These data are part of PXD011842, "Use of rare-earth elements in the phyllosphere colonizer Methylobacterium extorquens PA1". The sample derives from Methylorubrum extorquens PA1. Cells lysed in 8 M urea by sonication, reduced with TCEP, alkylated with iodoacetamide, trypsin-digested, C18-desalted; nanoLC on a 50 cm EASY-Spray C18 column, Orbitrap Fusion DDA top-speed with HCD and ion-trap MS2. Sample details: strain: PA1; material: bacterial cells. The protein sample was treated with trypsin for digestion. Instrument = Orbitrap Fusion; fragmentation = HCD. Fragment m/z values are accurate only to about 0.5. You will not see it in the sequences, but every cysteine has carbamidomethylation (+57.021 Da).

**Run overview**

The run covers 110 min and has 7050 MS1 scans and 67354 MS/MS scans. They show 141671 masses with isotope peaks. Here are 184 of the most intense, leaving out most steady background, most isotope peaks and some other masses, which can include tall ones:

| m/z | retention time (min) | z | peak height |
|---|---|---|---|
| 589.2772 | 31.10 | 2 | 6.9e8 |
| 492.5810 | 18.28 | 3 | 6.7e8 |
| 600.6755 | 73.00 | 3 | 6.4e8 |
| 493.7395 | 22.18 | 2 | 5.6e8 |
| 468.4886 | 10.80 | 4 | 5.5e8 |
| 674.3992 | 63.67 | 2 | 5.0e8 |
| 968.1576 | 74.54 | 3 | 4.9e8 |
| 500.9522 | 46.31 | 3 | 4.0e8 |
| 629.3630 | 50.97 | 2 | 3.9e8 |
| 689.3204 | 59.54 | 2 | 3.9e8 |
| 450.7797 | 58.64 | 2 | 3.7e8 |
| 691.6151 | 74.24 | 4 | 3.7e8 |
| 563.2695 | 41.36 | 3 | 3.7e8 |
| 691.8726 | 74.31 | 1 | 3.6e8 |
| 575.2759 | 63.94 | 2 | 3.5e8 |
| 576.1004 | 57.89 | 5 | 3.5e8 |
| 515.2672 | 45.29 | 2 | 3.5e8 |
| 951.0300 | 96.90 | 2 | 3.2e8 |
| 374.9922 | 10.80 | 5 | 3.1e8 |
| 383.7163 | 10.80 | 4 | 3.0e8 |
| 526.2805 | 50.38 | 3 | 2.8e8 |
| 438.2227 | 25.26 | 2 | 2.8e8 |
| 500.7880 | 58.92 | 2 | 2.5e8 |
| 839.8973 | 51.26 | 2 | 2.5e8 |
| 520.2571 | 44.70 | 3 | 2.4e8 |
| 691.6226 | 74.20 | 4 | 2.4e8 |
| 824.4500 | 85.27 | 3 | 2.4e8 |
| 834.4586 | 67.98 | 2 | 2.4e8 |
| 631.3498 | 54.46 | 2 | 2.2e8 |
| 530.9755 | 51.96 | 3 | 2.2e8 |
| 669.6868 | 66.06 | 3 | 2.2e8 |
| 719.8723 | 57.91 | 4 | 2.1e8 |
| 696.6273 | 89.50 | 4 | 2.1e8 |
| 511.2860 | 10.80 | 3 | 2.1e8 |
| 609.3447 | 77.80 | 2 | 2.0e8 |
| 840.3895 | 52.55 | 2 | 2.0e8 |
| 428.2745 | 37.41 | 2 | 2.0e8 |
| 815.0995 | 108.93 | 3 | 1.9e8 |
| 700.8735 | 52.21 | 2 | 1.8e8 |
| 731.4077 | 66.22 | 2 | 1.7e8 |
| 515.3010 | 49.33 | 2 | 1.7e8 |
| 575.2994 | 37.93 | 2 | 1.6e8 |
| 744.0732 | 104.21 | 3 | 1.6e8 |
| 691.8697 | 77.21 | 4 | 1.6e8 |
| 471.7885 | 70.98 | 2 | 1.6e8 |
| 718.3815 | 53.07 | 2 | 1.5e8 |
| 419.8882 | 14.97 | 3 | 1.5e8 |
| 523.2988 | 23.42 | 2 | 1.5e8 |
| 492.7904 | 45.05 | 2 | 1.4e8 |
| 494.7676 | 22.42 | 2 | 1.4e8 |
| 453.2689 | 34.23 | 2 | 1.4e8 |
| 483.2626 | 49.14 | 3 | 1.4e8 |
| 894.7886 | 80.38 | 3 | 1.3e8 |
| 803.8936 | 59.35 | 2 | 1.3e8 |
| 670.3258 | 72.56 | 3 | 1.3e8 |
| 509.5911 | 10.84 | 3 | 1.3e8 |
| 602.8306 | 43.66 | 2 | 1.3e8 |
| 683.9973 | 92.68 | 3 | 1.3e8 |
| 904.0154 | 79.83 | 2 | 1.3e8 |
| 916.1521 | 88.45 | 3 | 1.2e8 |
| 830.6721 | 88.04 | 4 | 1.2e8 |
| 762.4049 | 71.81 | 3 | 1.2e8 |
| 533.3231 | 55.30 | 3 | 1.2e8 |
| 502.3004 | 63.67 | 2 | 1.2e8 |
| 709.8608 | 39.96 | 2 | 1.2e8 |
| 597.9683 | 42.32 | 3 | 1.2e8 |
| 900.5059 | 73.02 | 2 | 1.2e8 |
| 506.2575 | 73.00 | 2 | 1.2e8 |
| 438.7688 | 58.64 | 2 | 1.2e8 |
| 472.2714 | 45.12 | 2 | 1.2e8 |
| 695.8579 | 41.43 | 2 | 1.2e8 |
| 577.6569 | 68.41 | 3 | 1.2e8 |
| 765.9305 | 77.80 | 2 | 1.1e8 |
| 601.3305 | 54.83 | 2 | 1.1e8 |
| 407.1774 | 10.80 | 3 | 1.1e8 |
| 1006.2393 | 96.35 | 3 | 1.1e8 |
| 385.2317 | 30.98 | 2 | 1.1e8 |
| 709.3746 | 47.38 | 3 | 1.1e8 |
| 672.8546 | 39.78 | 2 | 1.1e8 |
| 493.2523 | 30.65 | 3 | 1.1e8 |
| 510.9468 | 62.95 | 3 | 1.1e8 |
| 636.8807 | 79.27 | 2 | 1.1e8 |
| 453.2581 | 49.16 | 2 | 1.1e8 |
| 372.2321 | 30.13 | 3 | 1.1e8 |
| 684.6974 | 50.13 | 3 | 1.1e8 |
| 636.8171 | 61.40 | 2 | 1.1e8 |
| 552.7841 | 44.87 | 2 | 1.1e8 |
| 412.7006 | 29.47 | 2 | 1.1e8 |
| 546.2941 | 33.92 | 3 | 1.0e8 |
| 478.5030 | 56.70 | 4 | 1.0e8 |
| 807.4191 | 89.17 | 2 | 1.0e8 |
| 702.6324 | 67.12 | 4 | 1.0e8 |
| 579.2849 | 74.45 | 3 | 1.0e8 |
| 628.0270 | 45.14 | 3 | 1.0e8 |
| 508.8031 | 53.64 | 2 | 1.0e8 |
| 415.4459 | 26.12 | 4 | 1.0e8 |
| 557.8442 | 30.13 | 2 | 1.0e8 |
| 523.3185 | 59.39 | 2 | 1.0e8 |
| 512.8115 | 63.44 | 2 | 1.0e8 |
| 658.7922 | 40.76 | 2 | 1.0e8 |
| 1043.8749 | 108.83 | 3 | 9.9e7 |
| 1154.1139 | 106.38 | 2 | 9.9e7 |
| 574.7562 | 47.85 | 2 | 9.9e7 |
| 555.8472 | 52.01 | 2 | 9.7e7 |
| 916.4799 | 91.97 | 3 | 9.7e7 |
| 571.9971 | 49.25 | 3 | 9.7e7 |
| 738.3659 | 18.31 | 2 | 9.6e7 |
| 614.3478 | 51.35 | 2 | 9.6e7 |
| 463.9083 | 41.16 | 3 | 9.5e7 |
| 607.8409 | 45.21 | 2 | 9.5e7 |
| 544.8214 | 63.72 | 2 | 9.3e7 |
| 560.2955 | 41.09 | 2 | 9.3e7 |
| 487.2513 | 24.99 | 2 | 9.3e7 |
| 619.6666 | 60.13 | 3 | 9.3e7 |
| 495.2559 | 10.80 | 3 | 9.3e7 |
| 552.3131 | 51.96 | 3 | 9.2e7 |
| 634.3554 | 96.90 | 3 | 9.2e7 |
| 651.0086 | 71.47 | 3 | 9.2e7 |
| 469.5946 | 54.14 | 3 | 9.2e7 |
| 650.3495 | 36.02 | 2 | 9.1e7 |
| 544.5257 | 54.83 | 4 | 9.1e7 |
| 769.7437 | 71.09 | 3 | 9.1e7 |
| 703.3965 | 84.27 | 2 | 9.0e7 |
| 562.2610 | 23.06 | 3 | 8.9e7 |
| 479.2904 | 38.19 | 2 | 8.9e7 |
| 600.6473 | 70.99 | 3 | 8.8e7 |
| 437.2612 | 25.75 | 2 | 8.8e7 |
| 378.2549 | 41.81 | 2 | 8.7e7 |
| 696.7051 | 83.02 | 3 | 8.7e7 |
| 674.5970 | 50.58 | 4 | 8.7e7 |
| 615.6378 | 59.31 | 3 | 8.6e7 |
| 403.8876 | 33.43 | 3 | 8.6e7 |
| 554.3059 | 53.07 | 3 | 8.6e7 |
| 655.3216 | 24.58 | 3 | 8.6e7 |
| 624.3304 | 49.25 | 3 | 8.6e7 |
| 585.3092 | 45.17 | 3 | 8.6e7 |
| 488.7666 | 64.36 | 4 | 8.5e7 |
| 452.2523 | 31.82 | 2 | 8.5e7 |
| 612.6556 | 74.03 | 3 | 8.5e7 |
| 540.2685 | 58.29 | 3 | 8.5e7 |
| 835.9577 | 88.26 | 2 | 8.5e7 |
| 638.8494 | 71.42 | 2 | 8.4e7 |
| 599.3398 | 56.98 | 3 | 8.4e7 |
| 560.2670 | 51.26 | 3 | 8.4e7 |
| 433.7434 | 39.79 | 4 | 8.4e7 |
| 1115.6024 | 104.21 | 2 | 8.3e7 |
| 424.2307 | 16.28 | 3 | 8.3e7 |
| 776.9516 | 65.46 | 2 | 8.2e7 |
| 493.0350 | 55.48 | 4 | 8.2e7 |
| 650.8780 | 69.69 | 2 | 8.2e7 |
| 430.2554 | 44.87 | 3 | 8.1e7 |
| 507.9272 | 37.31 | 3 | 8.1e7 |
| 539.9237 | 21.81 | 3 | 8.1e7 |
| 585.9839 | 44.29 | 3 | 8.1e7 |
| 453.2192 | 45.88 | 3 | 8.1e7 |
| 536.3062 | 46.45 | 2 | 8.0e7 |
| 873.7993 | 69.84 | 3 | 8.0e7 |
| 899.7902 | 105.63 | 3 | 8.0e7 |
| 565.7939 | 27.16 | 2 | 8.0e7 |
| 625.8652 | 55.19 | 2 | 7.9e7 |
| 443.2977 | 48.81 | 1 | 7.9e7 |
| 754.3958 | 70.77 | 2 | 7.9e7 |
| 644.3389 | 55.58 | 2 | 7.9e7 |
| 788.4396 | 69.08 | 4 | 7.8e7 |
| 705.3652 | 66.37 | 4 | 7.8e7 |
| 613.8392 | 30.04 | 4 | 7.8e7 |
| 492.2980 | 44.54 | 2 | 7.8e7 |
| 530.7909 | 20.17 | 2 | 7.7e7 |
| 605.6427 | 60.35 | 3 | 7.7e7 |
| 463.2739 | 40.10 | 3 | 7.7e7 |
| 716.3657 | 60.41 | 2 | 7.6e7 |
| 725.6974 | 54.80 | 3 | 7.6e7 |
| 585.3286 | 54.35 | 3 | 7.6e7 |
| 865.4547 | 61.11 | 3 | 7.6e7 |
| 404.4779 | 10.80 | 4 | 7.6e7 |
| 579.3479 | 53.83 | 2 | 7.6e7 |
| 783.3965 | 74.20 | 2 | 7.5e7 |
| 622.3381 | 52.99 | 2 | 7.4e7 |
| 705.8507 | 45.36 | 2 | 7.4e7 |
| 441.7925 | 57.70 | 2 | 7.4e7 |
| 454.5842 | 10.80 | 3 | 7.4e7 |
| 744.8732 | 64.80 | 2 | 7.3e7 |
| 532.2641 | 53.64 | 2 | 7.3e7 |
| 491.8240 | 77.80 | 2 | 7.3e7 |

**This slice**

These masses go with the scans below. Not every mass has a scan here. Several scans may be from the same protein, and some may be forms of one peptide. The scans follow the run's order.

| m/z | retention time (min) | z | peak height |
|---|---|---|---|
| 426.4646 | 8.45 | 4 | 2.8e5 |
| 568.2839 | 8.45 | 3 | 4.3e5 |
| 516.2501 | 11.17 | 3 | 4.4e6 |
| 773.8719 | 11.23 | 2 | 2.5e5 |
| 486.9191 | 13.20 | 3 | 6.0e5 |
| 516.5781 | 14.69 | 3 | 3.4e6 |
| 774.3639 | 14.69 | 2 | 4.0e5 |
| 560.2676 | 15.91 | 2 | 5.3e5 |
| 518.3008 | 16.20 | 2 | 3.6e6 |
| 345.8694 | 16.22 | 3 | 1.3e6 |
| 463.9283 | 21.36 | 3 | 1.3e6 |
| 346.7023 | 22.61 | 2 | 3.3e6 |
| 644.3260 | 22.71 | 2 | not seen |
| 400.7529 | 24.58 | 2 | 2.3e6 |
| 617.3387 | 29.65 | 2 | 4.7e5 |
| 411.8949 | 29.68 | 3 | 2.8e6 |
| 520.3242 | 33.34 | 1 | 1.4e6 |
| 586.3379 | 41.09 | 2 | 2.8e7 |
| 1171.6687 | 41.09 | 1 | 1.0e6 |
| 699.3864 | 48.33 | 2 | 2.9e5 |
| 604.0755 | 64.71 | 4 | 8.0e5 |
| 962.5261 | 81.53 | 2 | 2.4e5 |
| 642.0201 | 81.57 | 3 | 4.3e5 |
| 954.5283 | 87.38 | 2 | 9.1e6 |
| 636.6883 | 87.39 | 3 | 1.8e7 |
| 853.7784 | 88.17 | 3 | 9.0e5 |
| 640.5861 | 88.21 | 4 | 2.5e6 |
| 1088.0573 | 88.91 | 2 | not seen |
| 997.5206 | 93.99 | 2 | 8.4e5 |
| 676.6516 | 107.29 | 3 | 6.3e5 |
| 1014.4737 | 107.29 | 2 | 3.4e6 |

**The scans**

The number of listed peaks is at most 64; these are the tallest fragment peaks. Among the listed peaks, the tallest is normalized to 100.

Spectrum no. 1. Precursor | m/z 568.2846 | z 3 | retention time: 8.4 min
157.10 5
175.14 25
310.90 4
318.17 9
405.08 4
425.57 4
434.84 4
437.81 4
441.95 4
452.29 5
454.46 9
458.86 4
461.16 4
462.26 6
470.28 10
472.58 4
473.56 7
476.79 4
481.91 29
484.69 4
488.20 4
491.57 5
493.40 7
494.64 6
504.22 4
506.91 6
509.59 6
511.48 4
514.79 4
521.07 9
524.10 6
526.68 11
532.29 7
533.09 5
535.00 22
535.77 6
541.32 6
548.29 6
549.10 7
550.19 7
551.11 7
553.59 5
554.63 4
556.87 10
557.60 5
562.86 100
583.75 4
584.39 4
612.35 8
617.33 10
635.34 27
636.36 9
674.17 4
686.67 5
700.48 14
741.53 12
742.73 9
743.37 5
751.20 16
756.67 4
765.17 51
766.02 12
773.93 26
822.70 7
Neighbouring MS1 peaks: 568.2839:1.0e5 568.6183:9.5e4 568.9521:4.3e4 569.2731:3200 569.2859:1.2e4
Likeliest peptide: RAQNAAENGRPYAER, probability 99%
Assigned peaks:
157.10 → y1-H2O
175.14 → y1
318.17 → y5^2+
452.29 → b4-H2O
470.28 → b4
481.91 → y8^2+
535.00 → b10^2+
541.32 → b5
612.35 → b6
617.33 → y11^2+ or y5-H2O
635.34 → y5
636.36 → y5 iso1
700.48 → b13^2+
741.53 → b7
765.17 → b14^2+
773.93 → y14^2+

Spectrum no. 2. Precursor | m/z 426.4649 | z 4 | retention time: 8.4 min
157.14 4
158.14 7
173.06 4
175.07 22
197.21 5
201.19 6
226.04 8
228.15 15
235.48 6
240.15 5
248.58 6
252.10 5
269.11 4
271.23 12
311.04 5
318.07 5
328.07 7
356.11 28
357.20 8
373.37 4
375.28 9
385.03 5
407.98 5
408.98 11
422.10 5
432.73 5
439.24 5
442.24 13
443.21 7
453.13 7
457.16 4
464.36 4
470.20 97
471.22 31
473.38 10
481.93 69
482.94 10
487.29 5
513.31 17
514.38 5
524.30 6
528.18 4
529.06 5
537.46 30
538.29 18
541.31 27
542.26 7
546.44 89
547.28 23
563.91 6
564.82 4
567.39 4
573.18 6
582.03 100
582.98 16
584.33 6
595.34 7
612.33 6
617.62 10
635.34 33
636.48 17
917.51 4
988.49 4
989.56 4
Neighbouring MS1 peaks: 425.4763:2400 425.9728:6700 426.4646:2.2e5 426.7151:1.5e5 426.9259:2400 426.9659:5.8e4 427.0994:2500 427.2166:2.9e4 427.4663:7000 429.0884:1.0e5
The same neutral mass as scan 1, in a different charge state and at about the same time. The peaks in common include scan 1's b4, b5, b6, y1, y5 and y8^2+.
Likeliest peptide: RAQNAAENGRPYAER, probability 99%
Assigned peaks:
157.14 → y1-H2O
158.14 → y1-NH3
175.07 → y1
228.15 → b2
271.23 → b5^2+
356.11 → b3
375.28 → y3
442.24 → a4
470.20 → b4
471.22 → b4 iso1
481.93 → y8^2+
513.31 → a5
524.30 → b5-NH3
537.46 → y9-H2O^2+
538.29 → y4
541.31 → b5
542.26 → b5 iso1
546.44 → y9^2+
582.03 → y10^2+
584.33 → a6
595.34 → b6-NH3
612.33 → b6
617.62 → y11^2+
635.34 → y5
636.48 → y5 iso1

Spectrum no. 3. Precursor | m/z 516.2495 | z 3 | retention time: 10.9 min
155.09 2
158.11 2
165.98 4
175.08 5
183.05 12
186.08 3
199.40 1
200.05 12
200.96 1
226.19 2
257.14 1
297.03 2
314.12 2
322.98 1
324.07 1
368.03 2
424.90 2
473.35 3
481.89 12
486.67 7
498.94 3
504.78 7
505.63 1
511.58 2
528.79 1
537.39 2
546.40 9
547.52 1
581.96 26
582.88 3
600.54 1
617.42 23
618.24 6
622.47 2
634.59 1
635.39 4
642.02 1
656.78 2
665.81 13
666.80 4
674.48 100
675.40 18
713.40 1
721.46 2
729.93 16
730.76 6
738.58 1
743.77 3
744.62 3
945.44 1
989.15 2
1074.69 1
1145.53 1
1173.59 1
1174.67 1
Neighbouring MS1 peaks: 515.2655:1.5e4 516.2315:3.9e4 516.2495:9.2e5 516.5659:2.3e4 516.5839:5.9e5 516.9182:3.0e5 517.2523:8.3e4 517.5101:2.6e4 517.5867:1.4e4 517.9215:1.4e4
Relative to scan 2, this peptide measures about 156.10 Da lighter. The peaks in common include that scan's y1, y5, y8^2+, y9^2+, y10^2+ and y11^2+. Moved by the same mass: scan 2's b3 to 200.05 (b2 here), b4 to 314.12 (b3 here).
Likeliest peptide: AQNAAENGRPYAER, probability 99%
Assigned peaks:
175.08 → y1
183.05 → b2-NH3
200.05 → b2
297.03 → b3-NH3
314.12 → b3
368.03 → b4-NH3
481.89 → y8^2+
537.39 → y9-H2O^2+
546.40 → y9^2+
581.96 → y10^2+
617.42 → y11^2+
635.39 → y5
665.81 → y12-NH3^2+ or y12-H2O^2+
674.48 → y12^2+

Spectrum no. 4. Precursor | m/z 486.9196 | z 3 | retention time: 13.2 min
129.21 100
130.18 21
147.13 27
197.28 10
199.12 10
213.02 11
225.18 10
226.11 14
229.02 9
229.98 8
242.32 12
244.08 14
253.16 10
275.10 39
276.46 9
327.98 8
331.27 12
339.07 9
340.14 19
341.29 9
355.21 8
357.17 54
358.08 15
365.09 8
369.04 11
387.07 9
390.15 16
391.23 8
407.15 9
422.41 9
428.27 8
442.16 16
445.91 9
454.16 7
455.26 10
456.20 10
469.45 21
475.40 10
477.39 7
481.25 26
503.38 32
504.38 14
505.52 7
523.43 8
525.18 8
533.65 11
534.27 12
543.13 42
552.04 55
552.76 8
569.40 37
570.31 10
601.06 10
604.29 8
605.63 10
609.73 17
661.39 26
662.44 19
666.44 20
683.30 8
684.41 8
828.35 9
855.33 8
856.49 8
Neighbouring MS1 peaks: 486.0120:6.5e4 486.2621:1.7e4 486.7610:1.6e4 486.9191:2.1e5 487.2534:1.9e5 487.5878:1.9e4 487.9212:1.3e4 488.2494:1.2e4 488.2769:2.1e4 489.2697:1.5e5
Likeliest peptide: KLDPDNDGTLDKK, probability 99%
Assigned peaks:
129.21 → y1-H2O
147.13 → y1
225.18 → b2-NH3
242.32 → b2
275.10 → y2
331.27 → y6^2+
357.17 → b3
358.08 → b3 iso1
390.15 → y3
428.27 → b8^2+
445.91 → y8^2+
454.16 → b4
481.25 → p-H2O^3+
503.38 → y4 or y9^2+
552.04 → y10^2+
569.40 → b5
570.31 → b5 iso1
604.29 → y5
661.39 → y6
683.30 → b6
855.33 → b8

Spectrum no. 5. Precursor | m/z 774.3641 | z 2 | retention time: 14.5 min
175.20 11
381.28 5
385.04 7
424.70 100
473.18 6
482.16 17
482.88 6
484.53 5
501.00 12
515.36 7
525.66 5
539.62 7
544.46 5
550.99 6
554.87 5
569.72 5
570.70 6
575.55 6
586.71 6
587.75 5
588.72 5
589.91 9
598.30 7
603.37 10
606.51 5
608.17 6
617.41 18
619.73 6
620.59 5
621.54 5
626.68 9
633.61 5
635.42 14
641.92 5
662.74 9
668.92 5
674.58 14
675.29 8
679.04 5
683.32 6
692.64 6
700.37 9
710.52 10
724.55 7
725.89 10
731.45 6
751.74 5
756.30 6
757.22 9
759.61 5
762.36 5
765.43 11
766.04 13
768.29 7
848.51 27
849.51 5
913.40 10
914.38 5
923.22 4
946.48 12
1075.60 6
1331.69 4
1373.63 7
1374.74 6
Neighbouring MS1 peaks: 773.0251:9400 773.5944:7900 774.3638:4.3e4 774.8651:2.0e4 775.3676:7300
Compared with scan 3, the neutral mass is about 0.99 Da heavier. The peaks in common include that scan's y1, y5 and y8^2+.
Likeliest peptide: AQNAAEN[Deamidated]GRPYAER, probability 99%
Assigned peaks:
175.20 → y1
424.70 → y7^2+
482.16 → y8^2+
617.41 → y5-H2O
635.42 → y5
675.29 → y12^2+
683.32 → b7-NH3
700.37 → b7
765.43 → p-H2O^2+
848.51 → y7
849.51 → y7 iso1
913.40 → b9
914.38 → b9 iso1
946.48 → y8-NH3
1075.60 → y9-NH3
1331.69 → y12-NH3
1373.63 → b13
1374.74 → b13 iso1

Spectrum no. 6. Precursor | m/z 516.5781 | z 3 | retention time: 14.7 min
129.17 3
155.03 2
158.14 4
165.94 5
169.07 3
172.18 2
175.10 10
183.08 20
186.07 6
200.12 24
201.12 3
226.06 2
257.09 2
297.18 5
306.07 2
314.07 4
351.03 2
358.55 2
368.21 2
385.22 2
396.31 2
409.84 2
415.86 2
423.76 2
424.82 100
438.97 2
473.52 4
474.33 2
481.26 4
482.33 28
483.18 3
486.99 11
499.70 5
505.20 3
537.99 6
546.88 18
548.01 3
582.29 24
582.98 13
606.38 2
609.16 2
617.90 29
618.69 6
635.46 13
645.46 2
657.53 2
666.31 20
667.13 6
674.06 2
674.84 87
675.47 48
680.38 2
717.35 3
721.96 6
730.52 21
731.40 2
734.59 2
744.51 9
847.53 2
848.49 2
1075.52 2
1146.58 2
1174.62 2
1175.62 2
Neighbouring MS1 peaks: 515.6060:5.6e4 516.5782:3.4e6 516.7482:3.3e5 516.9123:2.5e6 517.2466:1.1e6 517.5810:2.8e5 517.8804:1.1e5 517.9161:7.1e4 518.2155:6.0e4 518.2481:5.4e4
The same neutral mass as scan 5, at another charge and at about the same time. Recurring here: scan 5's y1, y5, y7^2+, y8^2+ and y12^2+.
Likeliest peptide: AQNAAEN[Deamidated]GRPYAER, probability 99%
Assigned peaks:
175.10 → y1
183.08 → b2-NH3
200.12 → b2
297.18 → b3-NH3
314.07 → b3
368.21 → b4-NH3
385.22 → b4
424.82 → y7^2+
482.33 → y8^2+
486.99 → y13-H2O^3+
546.88 → y9^2+
582.29 → y10^2+
617.90 → y11^2+
635.46 → y5
666.31 → y12-NH3^2+ or y12-H2O^2+
674.84 → y12^2+

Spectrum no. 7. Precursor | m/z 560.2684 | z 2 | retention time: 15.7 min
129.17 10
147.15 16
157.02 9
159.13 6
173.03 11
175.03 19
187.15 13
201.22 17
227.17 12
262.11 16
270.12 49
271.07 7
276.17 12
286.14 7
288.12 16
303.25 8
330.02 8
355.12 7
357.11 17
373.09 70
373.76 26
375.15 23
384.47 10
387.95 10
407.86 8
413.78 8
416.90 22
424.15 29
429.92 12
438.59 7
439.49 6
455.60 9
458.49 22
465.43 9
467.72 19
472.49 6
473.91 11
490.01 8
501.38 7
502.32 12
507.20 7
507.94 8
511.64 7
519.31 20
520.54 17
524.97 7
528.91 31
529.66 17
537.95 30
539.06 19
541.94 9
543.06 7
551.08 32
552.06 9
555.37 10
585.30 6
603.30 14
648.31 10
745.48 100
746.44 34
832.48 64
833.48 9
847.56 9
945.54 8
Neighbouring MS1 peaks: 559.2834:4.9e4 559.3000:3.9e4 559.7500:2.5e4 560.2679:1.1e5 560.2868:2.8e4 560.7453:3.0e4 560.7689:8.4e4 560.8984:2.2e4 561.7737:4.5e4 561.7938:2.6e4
Likeliest peptide: SSLSPEQESR, probability 99%
Assigned peaks:
147.15 → a2
157.02 → b2-H2O
175.03 → b2 or y1
262.11 → y2
270.12 → b3-H2O
288.12 → b3
357.11 → b4-H2O
373.09 → y6^2+
375.15 → b4
416.90 → y7^2+
519.31 → y4
551.08 → p-H2O^2+
648.31 → y5
745.48 → y6
746.44 → y6 iso1
832.48 → y7
833.48 → y7 iso1

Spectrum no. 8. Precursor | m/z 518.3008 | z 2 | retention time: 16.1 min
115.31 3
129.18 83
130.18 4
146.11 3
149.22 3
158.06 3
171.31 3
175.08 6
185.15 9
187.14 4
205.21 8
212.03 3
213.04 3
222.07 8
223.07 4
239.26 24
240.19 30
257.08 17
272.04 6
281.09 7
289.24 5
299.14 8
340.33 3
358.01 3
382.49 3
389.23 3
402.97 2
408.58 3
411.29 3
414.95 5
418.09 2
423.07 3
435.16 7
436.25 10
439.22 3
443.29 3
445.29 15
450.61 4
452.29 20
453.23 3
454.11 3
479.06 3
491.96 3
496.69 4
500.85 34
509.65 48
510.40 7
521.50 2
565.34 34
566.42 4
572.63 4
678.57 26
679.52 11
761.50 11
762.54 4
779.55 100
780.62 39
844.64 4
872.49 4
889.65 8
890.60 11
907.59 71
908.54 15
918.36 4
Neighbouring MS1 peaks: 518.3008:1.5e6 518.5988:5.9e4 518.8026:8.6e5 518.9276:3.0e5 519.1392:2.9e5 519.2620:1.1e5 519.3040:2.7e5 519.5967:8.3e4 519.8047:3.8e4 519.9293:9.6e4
Likeliest peptide: KQTLIYNR, probability 99%
Assigned peaks:
158.06 → y1-NH3
175.08 → y1
239.26 → b2-H2O
240.19 → b2-NH3
257.08 → b2
289.24 → y2
340.33 → b3-H2O
445.29 → y7-H2O^2+
452.29 → y3
453.23 → y3 iso1
509.65 → p-H2O^2+
565.34 → y4
678.57 → y5
679.52 → y5 iso1
761.50 → y6-H2O
779.55 → y6
780.62 → y6 iso1
889.65 → y7-H2O
890.60 → y7-NH3
907.59 → y7
908.54 → y7 iso1

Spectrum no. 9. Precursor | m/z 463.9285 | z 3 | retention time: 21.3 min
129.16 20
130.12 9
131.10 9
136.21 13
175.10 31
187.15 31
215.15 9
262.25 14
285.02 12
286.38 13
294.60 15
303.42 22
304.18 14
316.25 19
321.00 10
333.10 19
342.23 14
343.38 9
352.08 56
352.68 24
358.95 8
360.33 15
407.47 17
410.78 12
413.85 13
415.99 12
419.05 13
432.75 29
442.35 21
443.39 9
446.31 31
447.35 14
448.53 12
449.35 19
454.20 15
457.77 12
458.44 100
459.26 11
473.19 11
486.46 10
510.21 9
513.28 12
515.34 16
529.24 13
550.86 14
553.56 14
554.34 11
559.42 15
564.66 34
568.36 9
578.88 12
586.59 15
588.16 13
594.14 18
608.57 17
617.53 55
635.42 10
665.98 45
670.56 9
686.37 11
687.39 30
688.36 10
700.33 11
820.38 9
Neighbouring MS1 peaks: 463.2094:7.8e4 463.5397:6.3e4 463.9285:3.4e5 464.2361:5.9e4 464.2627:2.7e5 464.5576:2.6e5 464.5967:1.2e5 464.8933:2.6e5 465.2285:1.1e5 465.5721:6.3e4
Likeliest peptide: RQFRDQIIASR, probability 99%
Assigned peaks:
129.16 → a1
175.10 → y1
262.25 → y2
285.02 → b2
294.60 → b4^2+
333.10 → y3
352.08 → b5^2+
446.31 → y4
529.24 → b8^2+
553.56 → y9^2+
559.42 → y5
564.66 → b9^2+
608.57 → b10^2+ or y10-H2O^2+
617.53 → y10^2+
687.39 → y6
688.36 → y6 iso1

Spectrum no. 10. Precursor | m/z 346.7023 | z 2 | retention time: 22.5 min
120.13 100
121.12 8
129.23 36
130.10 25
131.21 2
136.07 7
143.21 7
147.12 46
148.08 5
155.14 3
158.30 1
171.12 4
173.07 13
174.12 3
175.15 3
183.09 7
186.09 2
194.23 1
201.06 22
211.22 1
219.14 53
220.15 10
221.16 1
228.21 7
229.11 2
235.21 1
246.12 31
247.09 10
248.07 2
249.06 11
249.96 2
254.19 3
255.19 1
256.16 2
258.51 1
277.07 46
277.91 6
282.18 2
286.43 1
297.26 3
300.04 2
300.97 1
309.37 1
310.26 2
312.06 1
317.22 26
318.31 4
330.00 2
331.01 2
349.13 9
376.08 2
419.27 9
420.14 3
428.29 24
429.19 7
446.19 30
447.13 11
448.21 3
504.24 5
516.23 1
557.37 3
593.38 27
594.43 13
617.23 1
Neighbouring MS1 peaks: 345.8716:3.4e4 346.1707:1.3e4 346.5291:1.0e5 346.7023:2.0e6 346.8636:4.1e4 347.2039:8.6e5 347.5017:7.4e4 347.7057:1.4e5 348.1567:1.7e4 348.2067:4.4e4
Likeliest peptide: not identified

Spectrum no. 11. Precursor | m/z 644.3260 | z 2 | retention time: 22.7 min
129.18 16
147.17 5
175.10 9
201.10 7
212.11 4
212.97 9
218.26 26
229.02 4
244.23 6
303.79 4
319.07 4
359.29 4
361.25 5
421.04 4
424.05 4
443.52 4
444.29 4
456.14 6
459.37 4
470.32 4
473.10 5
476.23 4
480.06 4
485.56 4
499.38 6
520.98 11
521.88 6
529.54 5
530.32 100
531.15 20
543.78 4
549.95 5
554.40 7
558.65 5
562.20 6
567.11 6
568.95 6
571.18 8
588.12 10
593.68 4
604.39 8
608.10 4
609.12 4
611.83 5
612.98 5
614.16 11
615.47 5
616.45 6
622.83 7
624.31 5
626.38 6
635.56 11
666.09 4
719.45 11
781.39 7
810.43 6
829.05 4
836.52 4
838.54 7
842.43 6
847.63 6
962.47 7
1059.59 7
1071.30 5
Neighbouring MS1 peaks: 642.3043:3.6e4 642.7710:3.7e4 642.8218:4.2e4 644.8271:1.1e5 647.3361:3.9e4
Likeliest peptide: LDPDKDGTLDAK, probability 99%
Assigned peaks:
129.18 → y1-H2O
147.17 → y1
218.26 → y2
530.32 → y10^2+
588.12 → y11^2+
604.39 → y6
635.56 → p-H2O^2+
719.45 → y7
842.43 → b8
847.63 → y8
962.47 → y9
1059.59 → y10

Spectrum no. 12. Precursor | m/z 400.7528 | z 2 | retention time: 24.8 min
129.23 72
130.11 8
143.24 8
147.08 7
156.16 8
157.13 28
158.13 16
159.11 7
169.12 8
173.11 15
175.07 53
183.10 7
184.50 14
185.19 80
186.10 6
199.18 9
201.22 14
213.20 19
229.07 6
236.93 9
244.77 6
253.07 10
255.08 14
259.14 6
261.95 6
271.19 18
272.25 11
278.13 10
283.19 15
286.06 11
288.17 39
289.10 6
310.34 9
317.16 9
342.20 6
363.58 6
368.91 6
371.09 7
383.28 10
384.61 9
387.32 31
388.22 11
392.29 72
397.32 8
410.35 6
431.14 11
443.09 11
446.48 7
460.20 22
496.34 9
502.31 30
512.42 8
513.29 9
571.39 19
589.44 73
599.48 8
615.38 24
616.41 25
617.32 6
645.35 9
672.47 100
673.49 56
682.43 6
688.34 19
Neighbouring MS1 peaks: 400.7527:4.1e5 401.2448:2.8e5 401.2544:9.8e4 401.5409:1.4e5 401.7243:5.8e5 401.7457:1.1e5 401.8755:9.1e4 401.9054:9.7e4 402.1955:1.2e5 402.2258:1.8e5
Likeliest peptide: KGLDVLR, probability 99%
Assigned peaks:
157.13 → y1-H2O
169.12 → b2-NH3
175.07 → y1
186.10 → b2
271.19 → a3 or y2-NH3
288.17 → y2
387.32 → y3
388.22 → y3 iso1
397.32 → b4-NH3
496.34 → b5-NH3
502.31 → y4
513.29 → b5
615.38 → y5
672.47 → y6
673.49 → y6 iso1

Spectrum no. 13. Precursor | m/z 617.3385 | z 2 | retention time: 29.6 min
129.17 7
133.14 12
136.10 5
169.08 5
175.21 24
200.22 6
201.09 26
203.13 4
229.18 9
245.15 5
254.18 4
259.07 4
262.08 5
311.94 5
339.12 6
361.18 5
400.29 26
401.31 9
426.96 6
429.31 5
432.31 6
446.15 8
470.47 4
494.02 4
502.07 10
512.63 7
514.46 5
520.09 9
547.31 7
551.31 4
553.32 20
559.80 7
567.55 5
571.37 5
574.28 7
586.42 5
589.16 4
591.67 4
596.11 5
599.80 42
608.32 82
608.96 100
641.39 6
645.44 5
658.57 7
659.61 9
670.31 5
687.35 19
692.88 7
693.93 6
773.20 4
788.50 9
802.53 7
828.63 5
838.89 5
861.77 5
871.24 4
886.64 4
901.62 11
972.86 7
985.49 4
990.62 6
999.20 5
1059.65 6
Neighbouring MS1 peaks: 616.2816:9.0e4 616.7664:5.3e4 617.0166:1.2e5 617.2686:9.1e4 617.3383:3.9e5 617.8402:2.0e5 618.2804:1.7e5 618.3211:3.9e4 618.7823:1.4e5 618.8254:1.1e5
Relative to scan 9, the neutral mass is about 156.10 Da lighter. Recurring here: scan 9's y1, y2, y6 and y9^2+.
Likeliest peptide: QFRDQIIASR, probability 99%
Assigned peaks:
175.21 → y1
245.15 → y2-NH3
262.08 → y2
429.31 → y4-NH3
432.31 → b3
547.31 → b4
553.32 → y9^2+
608.32 → p-H2O^2+
687.35 → y6
788.50 → b6
802.53 → y7
901.62 → b7
1059.65 → b9

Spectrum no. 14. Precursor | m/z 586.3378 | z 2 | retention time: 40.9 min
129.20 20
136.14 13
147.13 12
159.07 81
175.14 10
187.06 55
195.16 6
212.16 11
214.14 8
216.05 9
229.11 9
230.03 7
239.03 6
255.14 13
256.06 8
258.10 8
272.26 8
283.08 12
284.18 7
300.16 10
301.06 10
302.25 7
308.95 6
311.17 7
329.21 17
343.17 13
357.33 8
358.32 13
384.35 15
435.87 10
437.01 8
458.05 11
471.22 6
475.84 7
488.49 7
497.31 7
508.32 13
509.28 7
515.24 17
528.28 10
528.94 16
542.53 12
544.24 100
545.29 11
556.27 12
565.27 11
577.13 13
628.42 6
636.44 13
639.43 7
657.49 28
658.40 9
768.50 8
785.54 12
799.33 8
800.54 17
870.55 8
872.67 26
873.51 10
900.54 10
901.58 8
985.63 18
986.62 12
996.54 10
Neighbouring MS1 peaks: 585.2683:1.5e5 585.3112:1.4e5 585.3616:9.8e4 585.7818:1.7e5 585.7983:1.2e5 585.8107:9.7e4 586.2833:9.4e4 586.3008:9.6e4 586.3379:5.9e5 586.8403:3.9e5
Likeliest peptide: SVISQIPTAQK, probability 99%
Assigned peaks:
129.20 → y1-H2O
147.13 → y1
159.07 → a2
187.06 → b2
258.10 → y2-NH3
272.26 → a3
300.16 → b3
329.21 → y3-NH3 or y6^2+
497.31 → b5-H2O
515.24 → b5
544.24 → y5
545.29 → y5 iso1
628.42 → b6
639.43 → y6-H2O
657.49 → y6
658.40 → y6 iso1
768.50 → y7-NH3
785.54 → y7
872.67 → y8
873.51 → y8 iso1
985.63 → y9
986.62 → y9 iso1

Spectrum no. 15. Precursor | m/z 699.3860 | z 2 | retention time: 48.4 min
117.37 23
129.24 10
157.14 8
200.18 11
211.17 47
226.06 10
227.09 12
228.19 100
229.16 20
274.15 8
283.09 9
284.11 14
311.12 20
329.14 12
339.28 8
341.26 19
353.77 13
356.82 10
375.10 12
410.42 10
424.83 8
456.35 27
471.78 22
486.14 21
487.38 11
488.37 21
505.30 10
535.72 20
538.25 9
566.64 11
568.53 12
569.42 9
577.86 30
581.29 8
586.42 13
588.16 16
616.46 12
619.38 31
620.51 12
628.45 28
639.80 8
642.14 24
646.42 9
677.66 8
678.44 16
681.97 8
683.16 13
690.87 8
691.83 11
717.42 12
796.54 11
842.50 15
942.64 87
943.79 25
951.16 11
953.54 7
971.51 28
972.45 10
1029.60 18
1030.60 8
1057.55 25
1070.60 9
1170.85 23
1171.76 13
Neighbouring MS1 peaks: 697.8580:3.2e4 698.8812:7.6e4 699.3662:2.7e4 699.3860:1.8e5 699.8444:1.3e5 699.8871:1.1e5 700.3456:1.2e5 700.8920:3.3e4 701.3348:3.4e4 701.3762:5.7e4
Likeliest peptide: VQLDPQTGAIVEK, probability 99%
Assigned peaks:
129.24 → y1-H2O
200.18 → a2
211.17 → b2-NH3
228.19 → b2
341.26 → b3
375.10 → y3
456.35 → b4
471.78 → y9^2+
488.37 → y4
616.46 → y6
717.42 → y7
942.64 → y9
943.79 → y9 iso1
1057.55 → y10
1170.85 → y11
1171.76 → y11 iso1

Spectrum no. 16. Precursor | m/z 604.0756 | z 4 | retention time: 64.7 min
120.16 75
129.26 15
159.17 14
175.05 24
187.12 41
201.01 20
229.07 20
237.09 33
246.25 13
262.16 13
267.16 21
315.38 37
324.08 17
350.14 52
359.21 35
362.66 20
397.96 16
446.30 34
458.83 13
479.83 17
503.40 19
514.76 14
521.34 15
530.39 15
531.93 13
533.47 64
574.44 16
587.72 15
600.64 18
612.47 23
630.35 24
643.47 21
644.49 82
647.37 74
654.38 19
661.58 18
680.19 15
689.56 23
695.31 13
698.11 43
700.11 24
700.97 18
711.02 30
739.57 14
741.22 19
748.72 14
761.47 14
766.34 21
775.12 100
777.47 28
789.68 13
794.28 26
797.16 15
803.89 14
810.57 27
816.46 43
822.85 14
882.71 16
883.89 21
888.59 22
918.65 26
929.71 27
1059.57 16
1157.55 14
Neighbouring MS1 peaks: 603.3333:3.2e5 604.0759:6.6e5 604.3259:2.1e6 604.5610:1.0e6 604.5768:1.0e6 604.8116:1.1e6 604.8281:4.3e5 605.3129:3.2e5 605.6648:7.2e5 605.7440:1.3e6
Likeliest peptide: VHLLVVCTGDRGLAGAFNSSIAR, probability 99%
Assigned peaks:
120.16 → imm. F
175.05 → y1
229.07 → y2-NH3
237.09 → b2
246.25 → y2
267.16 → y5^2+
350.14 → b3
359.21 → y3
397.96 → y7^2+
446.30 → y4
533.47 → y5
630.35 → y6-NH3
643.47 → b6-H2O
647.37 → y6
654.38 → b12^2+
661.58 → b6
711.02 → b13^2+
775.12 → b15^2+
794.28 → y7
797.16 → y16^2+
810.57 → b16^2+
883.89 → b17^2+
1157.55 → y22^2+

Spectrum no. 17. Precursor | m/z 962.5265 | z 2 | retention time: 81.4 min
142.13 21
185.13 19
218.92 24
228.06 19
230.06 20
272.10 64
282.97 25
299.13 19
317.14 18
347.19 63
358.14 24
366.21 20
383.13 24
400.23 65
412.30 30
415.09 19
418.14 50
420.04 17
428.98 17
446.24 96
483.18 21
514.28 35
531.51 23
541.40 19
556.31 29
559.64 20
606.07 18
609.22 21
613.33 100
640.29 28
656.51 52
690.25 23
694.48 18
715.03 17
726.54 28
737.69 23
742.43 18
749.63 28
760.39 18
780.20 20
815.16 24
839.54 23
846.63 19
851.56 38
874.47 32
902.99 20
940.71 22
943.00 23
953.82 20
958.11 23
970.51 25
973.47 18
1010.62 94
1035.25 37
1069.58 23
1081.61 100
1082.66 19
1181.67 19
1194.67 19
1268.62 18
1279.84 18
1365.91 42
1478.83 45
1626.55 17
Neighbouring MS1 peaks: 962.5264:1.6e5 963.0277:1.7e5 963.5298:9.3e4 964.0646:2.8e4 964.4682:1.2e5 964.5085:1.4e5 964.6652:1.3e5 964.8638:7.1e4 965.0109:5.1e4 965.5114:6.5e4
Likeliest peptide: M[Oxidation]AQVLGNLAGNLIGGVGAPR, probability 99%
Assigned peaks:
272.10 → y2
347.19 → b3
383.13 → y4-NH3
400.23 → y4
418.14 → a4
446.24 → b4
541.40 → y12^2+ or b5-H2O
556.31 → y6
613.33 → y7
726.54 → y8
839.54 → y9
953.82 → p-H2O^2+
1010.62 → y11
1081.61 → y12
1082.66 → y12 iso1
1181.67 → b12-NH3
1194.67 → y13
1365.91 → y15
1478.83 → y16

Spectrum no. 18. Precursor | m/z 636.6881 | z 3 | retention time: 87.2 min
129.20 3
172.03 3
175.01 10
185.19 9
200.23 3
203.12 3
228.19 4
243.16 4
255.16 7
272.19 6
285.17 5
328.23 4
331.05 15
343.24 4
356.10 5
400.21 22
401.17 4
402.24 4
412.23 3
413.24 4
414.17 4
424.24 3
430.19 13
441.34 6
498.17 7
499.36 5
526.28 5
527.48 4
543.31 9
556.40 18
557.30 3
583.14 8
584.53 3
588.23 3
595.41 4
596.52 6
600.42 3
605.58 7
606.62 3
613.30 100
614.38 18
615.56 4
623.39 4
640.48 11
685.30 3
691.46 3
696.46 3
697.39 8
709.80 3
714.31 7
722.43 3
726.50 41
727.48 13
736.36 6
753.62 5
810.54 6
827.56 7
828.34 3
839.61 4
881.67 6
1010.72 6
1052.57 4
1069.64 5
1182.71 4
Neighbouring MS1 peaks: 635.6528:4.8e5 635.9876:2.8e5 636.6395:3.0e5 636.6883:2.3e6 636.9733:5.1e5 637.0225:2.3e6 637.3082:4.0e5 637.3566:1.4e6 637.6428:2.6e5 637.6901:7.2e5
Against scan 17, the neutral mass is about 16.00 Da lighter. Shared peaks include scan 17's y2, y4, y6, y7, y8, y9 and y11. Shifted by that mass: scan 17's b3 to 331.05, b4 to 430.19.
Likeliest peptide: MAQVLGNLAGNLIGGVGAPR, probability 99%
Assigned peaks:
175.01 → y1 or a2
185.19 → b2-H2O
203.12 → b2
255.16 → y2-NH3
272.19 → y2
331.05 → b3
343.24 → y3
400.21 → y4
401.17 → y4 iso1
412.23 → b4-H2O
413.24 → b4-NH3
430.19 → b4
543.31 → b5
556.40 → y6
557.30 → y6 iso1
583.14 → b12-H2O^2+ or b6-NH3
595.41 → y7-H2O
600.42 → b6
613.30 → y7
614.38 → y7 iso1
697.39 → b7-NH3
714.31 → b7
726.50 → y8
727.48 → y8 iso1
827.56 → b8
839.61 → y9
1010.72 → y11
1069.64 → b11
1182.71 → b12

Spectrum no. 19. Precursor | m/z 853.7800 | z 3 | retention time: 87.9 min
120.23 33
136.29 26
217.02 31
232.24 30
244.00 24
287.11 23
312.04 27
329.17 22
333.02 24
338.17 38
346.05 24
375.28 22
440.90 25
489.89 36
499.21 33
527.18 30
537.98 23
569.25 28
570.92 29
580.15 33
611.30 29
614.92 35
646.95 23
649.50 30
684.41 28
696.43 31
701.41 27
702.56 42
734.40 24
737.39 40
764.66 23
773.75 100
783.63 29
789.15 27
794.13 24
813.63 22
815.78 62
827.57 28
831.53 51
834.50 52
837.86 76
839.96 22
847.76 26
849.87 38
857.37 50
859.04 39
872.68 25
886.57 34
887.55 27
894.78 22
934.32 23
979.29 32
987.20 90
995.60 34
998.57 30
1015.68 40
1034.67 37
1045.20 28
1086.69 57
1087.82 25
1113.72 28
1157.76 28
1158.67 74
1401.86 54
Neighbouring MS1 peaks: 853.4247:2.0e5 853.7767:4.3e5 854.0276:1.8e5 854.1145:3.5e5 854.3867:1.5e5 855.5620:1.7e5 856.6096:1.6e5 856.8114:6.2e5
Likeliest peptide: DIRGNKPVDYPFAAEIADDILAR, probability 99%
Assigned peaks:
120.23 → imm. F
136.29 → imm. Y
440.90 → b8^2+
684.41 → b6
702.56 → y6
737.39 → b13^2+
815.78 → y22^3+
837.86 → b15^2+
886.57 → y8
987.20 → b18^2+
995.60 → b9
998.57 → y9-NH3
1015.68 → y9
1086.69 → y10
1087.82 → y10 iso1
1157.76 → y11 or b21^2+
1158.67 → b10
1401.86 → y13

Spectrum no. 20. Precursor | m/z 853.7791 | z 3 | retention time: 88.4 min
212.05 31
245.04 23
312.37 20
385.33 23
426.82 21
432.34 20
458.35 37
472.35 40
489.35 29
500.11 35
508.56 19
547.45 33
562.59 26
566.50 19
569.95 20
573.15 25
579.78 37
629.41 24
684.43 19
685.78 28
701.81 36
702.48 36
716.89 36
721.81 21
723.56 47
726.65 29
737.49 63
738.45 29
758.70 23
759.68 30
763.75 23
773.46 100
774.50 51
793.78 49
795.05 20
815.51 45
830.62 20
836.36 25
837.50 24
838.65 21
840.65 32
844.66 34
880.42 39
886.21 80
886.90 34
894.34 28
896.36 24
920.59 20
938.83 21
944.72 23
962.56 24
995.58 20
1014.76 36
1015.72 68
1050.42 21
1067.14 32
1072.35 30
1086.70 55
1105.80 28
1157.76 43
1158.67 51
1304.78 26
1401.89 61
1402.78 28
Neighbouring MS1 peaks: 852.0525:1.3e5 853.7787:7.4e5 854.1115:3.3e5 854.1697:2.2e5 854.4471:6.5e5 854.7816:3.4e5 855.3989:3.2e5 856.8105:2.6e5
The same precursor as scan 19 and at about the same time. Recurring here: scan 19's b6, b9, b10, b13^2+, y6, y9, y10 and y13.
Likeliest peptide: DIRGNKPVDYPFAAEIADDILAR, probability 99%
Assigned peaks:
385.33 → b3
472.35 → y4
508.56 → y9^2+
579.78 → y11^2+ or b10^2+
684.43 → b6
701.81 → y13^2+ or b12^2+
702.48 → y6
737.49 → b13^2+
773.46 → y7
774.50 → y7 iso1
840.65 → y15^2+
880.42 → b8
894.34 → b16^2+
920.59 → b17-H2O^2+
938.83 → y17^2+
995.58 → b9
1015.72 → y9
1086.70 → y10
1157.76 → y11 or b21^2+
1158.67 → b10
1304.78 → y12
1401.89 → y13

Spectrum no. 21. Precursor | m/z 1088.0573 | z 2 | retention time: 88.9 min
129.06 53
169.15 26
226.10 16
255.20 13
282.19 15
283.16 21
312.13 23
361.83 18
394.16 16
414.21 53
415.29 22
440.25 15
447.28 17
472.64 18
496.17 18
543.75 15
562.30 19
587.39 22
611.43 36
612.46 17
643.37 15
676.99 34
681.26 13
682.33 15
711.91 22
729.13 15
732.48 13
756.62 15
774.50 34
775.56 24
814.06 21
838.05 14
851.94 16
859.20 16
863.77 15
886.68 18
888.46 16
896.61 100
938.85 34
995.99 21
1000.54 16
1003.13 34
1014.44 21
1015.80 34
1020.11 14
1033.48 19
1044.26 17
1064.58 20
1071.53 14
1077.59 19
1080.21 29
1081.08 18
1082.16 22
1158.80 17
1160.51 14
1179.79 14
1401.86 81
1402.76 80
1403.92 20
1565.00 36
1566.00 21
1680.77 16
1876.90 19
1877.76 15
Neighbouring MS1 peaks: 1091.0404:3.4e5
Against scan 20, this peptide measures about 384.22 Da lighter. Shared peaks include that scan's y9, y13 and y17^2+. Moved by the same mass: that scan's b9 to 611.43 (b6 here), b10 to 774.50 (b7 here).
Likeliest peptide: GNKPVDYPFAAEIADDILAR, probability 99%
Assigned peaks:
282.19 → b3-H2O
283.16 → b3-NH3
587.39 → y5
611.43 → b6
612.46 → b6 iso1
756.62 → b7-H2O or y7-NH3
774.50 → b7
886.68 → y8
938.85 → y17^2+
1000.54 → b9-H2O
1015.80 → y9
1401.86 → y13
1565.00 → y14
1566.00 → y14 iso1

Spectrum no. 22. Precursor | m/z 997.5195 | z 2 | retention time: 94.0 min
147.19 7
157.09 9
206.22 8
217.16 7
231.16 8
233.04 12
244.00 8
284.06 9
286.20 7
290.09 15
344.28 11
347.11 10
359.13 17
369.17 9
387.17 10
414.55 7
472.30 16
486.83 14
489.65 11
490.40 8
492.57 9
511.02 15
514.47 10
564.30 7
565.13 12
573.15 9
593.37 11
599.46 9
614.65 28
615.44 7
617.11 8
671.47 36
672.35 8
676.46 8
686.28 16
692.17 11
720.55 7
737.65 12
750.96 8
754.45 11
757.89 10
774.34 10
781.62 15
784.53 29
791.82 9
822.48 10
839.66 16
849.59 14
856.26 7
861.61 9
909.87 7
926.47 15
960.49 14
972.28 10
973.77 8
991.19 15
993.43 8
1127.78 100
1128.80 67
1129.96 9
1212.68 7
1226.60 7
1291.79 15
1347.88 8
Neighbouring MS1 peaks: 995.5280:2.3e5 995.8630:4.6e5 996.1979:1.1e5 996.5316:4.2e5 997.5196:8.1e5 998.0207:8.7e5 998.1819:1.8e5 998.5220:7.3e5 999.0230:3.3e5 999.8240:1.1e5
Likeliest peptide: TMGEGDLYPFVLGPAVVTK, probability 90%
Assigned peaks:
147.19 → y1
231.16 → y2-NH3
233.04 → b2
290.09 → b3
347.11 → y3
564.30 → y11^2+
573.15 → b6-H2O
614.65 → y6
671.47 → y7
672.35 → y7 iso1
676.46 → a7
686.28 → b7-H2O
750.96 → y14-H2O^2+
784.53 → y8
849.59 → b8-H2O
1127.78 → y11
1128.80 → y11 iso1

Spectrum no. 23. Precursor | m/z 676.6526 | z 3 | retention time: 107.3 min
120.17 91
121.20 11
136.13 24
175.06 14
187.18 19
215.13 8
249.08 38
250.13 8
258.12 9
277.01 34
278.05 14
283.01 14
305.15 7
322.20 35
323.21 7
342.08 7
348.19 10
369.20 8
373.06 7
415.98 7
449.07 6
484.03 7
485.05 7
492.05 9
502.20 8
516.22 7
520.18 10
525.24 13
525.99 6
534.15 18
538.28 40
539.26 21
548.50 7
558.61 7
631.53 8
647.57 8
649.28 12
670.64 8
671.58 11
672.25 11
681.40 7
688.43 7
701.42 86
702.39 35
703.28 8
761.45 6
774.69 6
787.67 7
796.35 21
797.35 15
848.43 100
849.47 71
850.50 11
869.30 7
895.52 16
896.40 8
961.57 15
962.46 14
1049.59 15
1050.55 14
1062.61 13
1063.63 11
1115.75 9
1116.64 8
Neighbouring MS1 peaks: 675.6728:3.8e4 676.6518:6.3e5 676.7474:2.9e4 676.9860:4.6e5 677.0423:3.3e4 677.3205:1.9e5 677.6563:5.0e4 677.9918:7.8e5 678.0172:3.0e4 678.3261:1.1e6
Likeliest peptide: FEAGEFDVATLFYSEFR, probability 99%
Assigned peaks:
120.17 → imm. F
136.13 → imm. Y
175.06 → y1
249.08 → a2
277.01 → b2
305.15 → y2-NH3
322.20 → y2
348.19 → b3
484.03 → b9^2+
516.22 → b5-H2O
525.24 → b10-H2O^2+
534.15 → b5 or b10^2+
538.28 → y4
670.64 → p-H2O^3+
681.40 → b6
701.42 → y5
702.39 → y5 iso1
796.35 → b7
848.43 → y6
895.52 → b8
896.40 → b8 iso1
961.57 → y7
1062.61 → y8

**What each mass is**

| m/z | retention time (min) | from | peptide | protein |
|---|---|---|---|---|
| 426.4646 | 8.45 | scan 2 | RAQNAAENGRPYAER | atpG |
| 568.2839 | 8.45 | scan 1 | RAQNAAENGRPYAER | atpG |
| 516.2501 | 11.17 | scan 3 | AQNAAENGRPYAER | atpG |
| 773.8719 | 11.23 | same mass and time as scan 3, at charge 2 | AQNAAENGRPYAER | atpG |
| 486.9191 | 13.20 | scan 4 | KLDPDNDGTLDKK | Calcium-binding protein (A0A1S1P9W6) |
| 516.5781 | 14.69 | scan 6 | AQNAAEN[Deamidated]GRPYAER | atpG |
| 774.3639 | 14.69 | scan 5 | AQNAAEN[Deamidated]GRPYAER | atpG |
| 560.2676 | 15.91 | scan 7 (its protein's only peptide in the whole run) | SSLSPEQESR | Membrane protein of uknown function UCP014873 (A0A2N9AW09) (rests on one peptide) |
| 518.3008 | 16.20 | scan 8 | KQTLIYNR | atpG |
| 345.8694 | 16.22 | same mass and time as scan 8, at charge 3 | KQTLIYNR | atpG |
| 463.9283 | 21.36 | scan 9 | RQFRDQIIASR | atpG |
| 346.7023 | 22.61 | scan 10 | unknown | - |
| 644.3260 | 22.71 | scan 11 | LDPDKDGTLDAK | Calcium-binding protein (A0A1S1P9W6) |
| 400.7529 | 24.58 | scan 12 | KGLDVLR | atpG |
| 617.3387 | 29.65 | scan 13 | QFRDQIIASR | atpG |
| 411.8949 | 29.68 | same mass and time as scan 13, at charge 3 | QFRDQIIASR | atpG |
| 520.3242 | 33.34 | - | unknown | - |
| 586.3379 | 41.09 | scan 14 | SVISQIPTAQK | atpG |
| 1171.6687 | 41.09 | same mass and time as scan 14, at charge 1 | SVISQIPTAQK | atpG |
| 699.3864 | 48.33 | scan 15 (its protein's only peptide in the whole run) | VQLDPQTGAIVEK | Uncharacterized protein (A0A2N9AY62) (rests on one peptide) |
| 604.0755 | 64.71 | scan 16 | VHLLVVCTGDRGLAGAFNSSIAR | atpG |
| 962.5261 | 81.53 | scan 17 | M[Oxidation]AQVLGNLAGNLIGGVGAPR | atpG |
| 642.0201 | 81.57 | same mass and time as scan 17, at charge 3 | M[Oxidation]AQVLGNLAGNLIGGVGAPR | atpG |
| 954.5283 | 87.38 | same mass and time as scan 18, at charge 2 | MAQVLGNLAGNLIGGVGAPR | atpG |
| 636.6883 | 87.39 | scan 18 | MAQVLGNLAGNLIGGVGAPR | atpG |
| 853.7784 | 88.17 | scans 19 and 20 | DIRGNKPVDYPFAAEIADDILAR | atpG |
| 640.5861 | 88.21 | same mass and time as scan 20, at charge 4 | DIRGNKPVDYPFAAEIADDILAR | atpG |
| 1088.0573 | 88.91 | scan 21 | GNKPVDYPFAAEIADDILAR | atpG |
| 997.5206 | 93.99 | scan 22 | TMGEGDLYPFVLGPAVVTK | Zinc-ribbon domain-containing protein (A0A2N9ARC5) |
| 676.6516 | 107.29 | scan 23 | FEAGEFDVATLFYSEFR | atpG |
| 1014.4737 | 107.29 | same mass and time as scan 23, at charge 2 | FEAGEFDVATLFYSEFR | atpG |

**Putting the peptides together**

- Scans 1, 2, 3, 5, 6, 8, 9, 12, 13, 14, 16, 17, 18, 19, 20, 21 and 23: 12 peptides of ATP synthase gamma chain (atpG, A9W2R2, Methylorubrum extorquens). These scans cover residues 34-68, 78-100, 124-192 and 269-276 of its 296 residues.
- Scans 4 and 11: 2 peptides of Calcium-binding protein (BK022_10105, A0A1S1P9W6, Methylorubrum extorquens). These scans cover residues 58-69 and 82-94 of its 133 residues.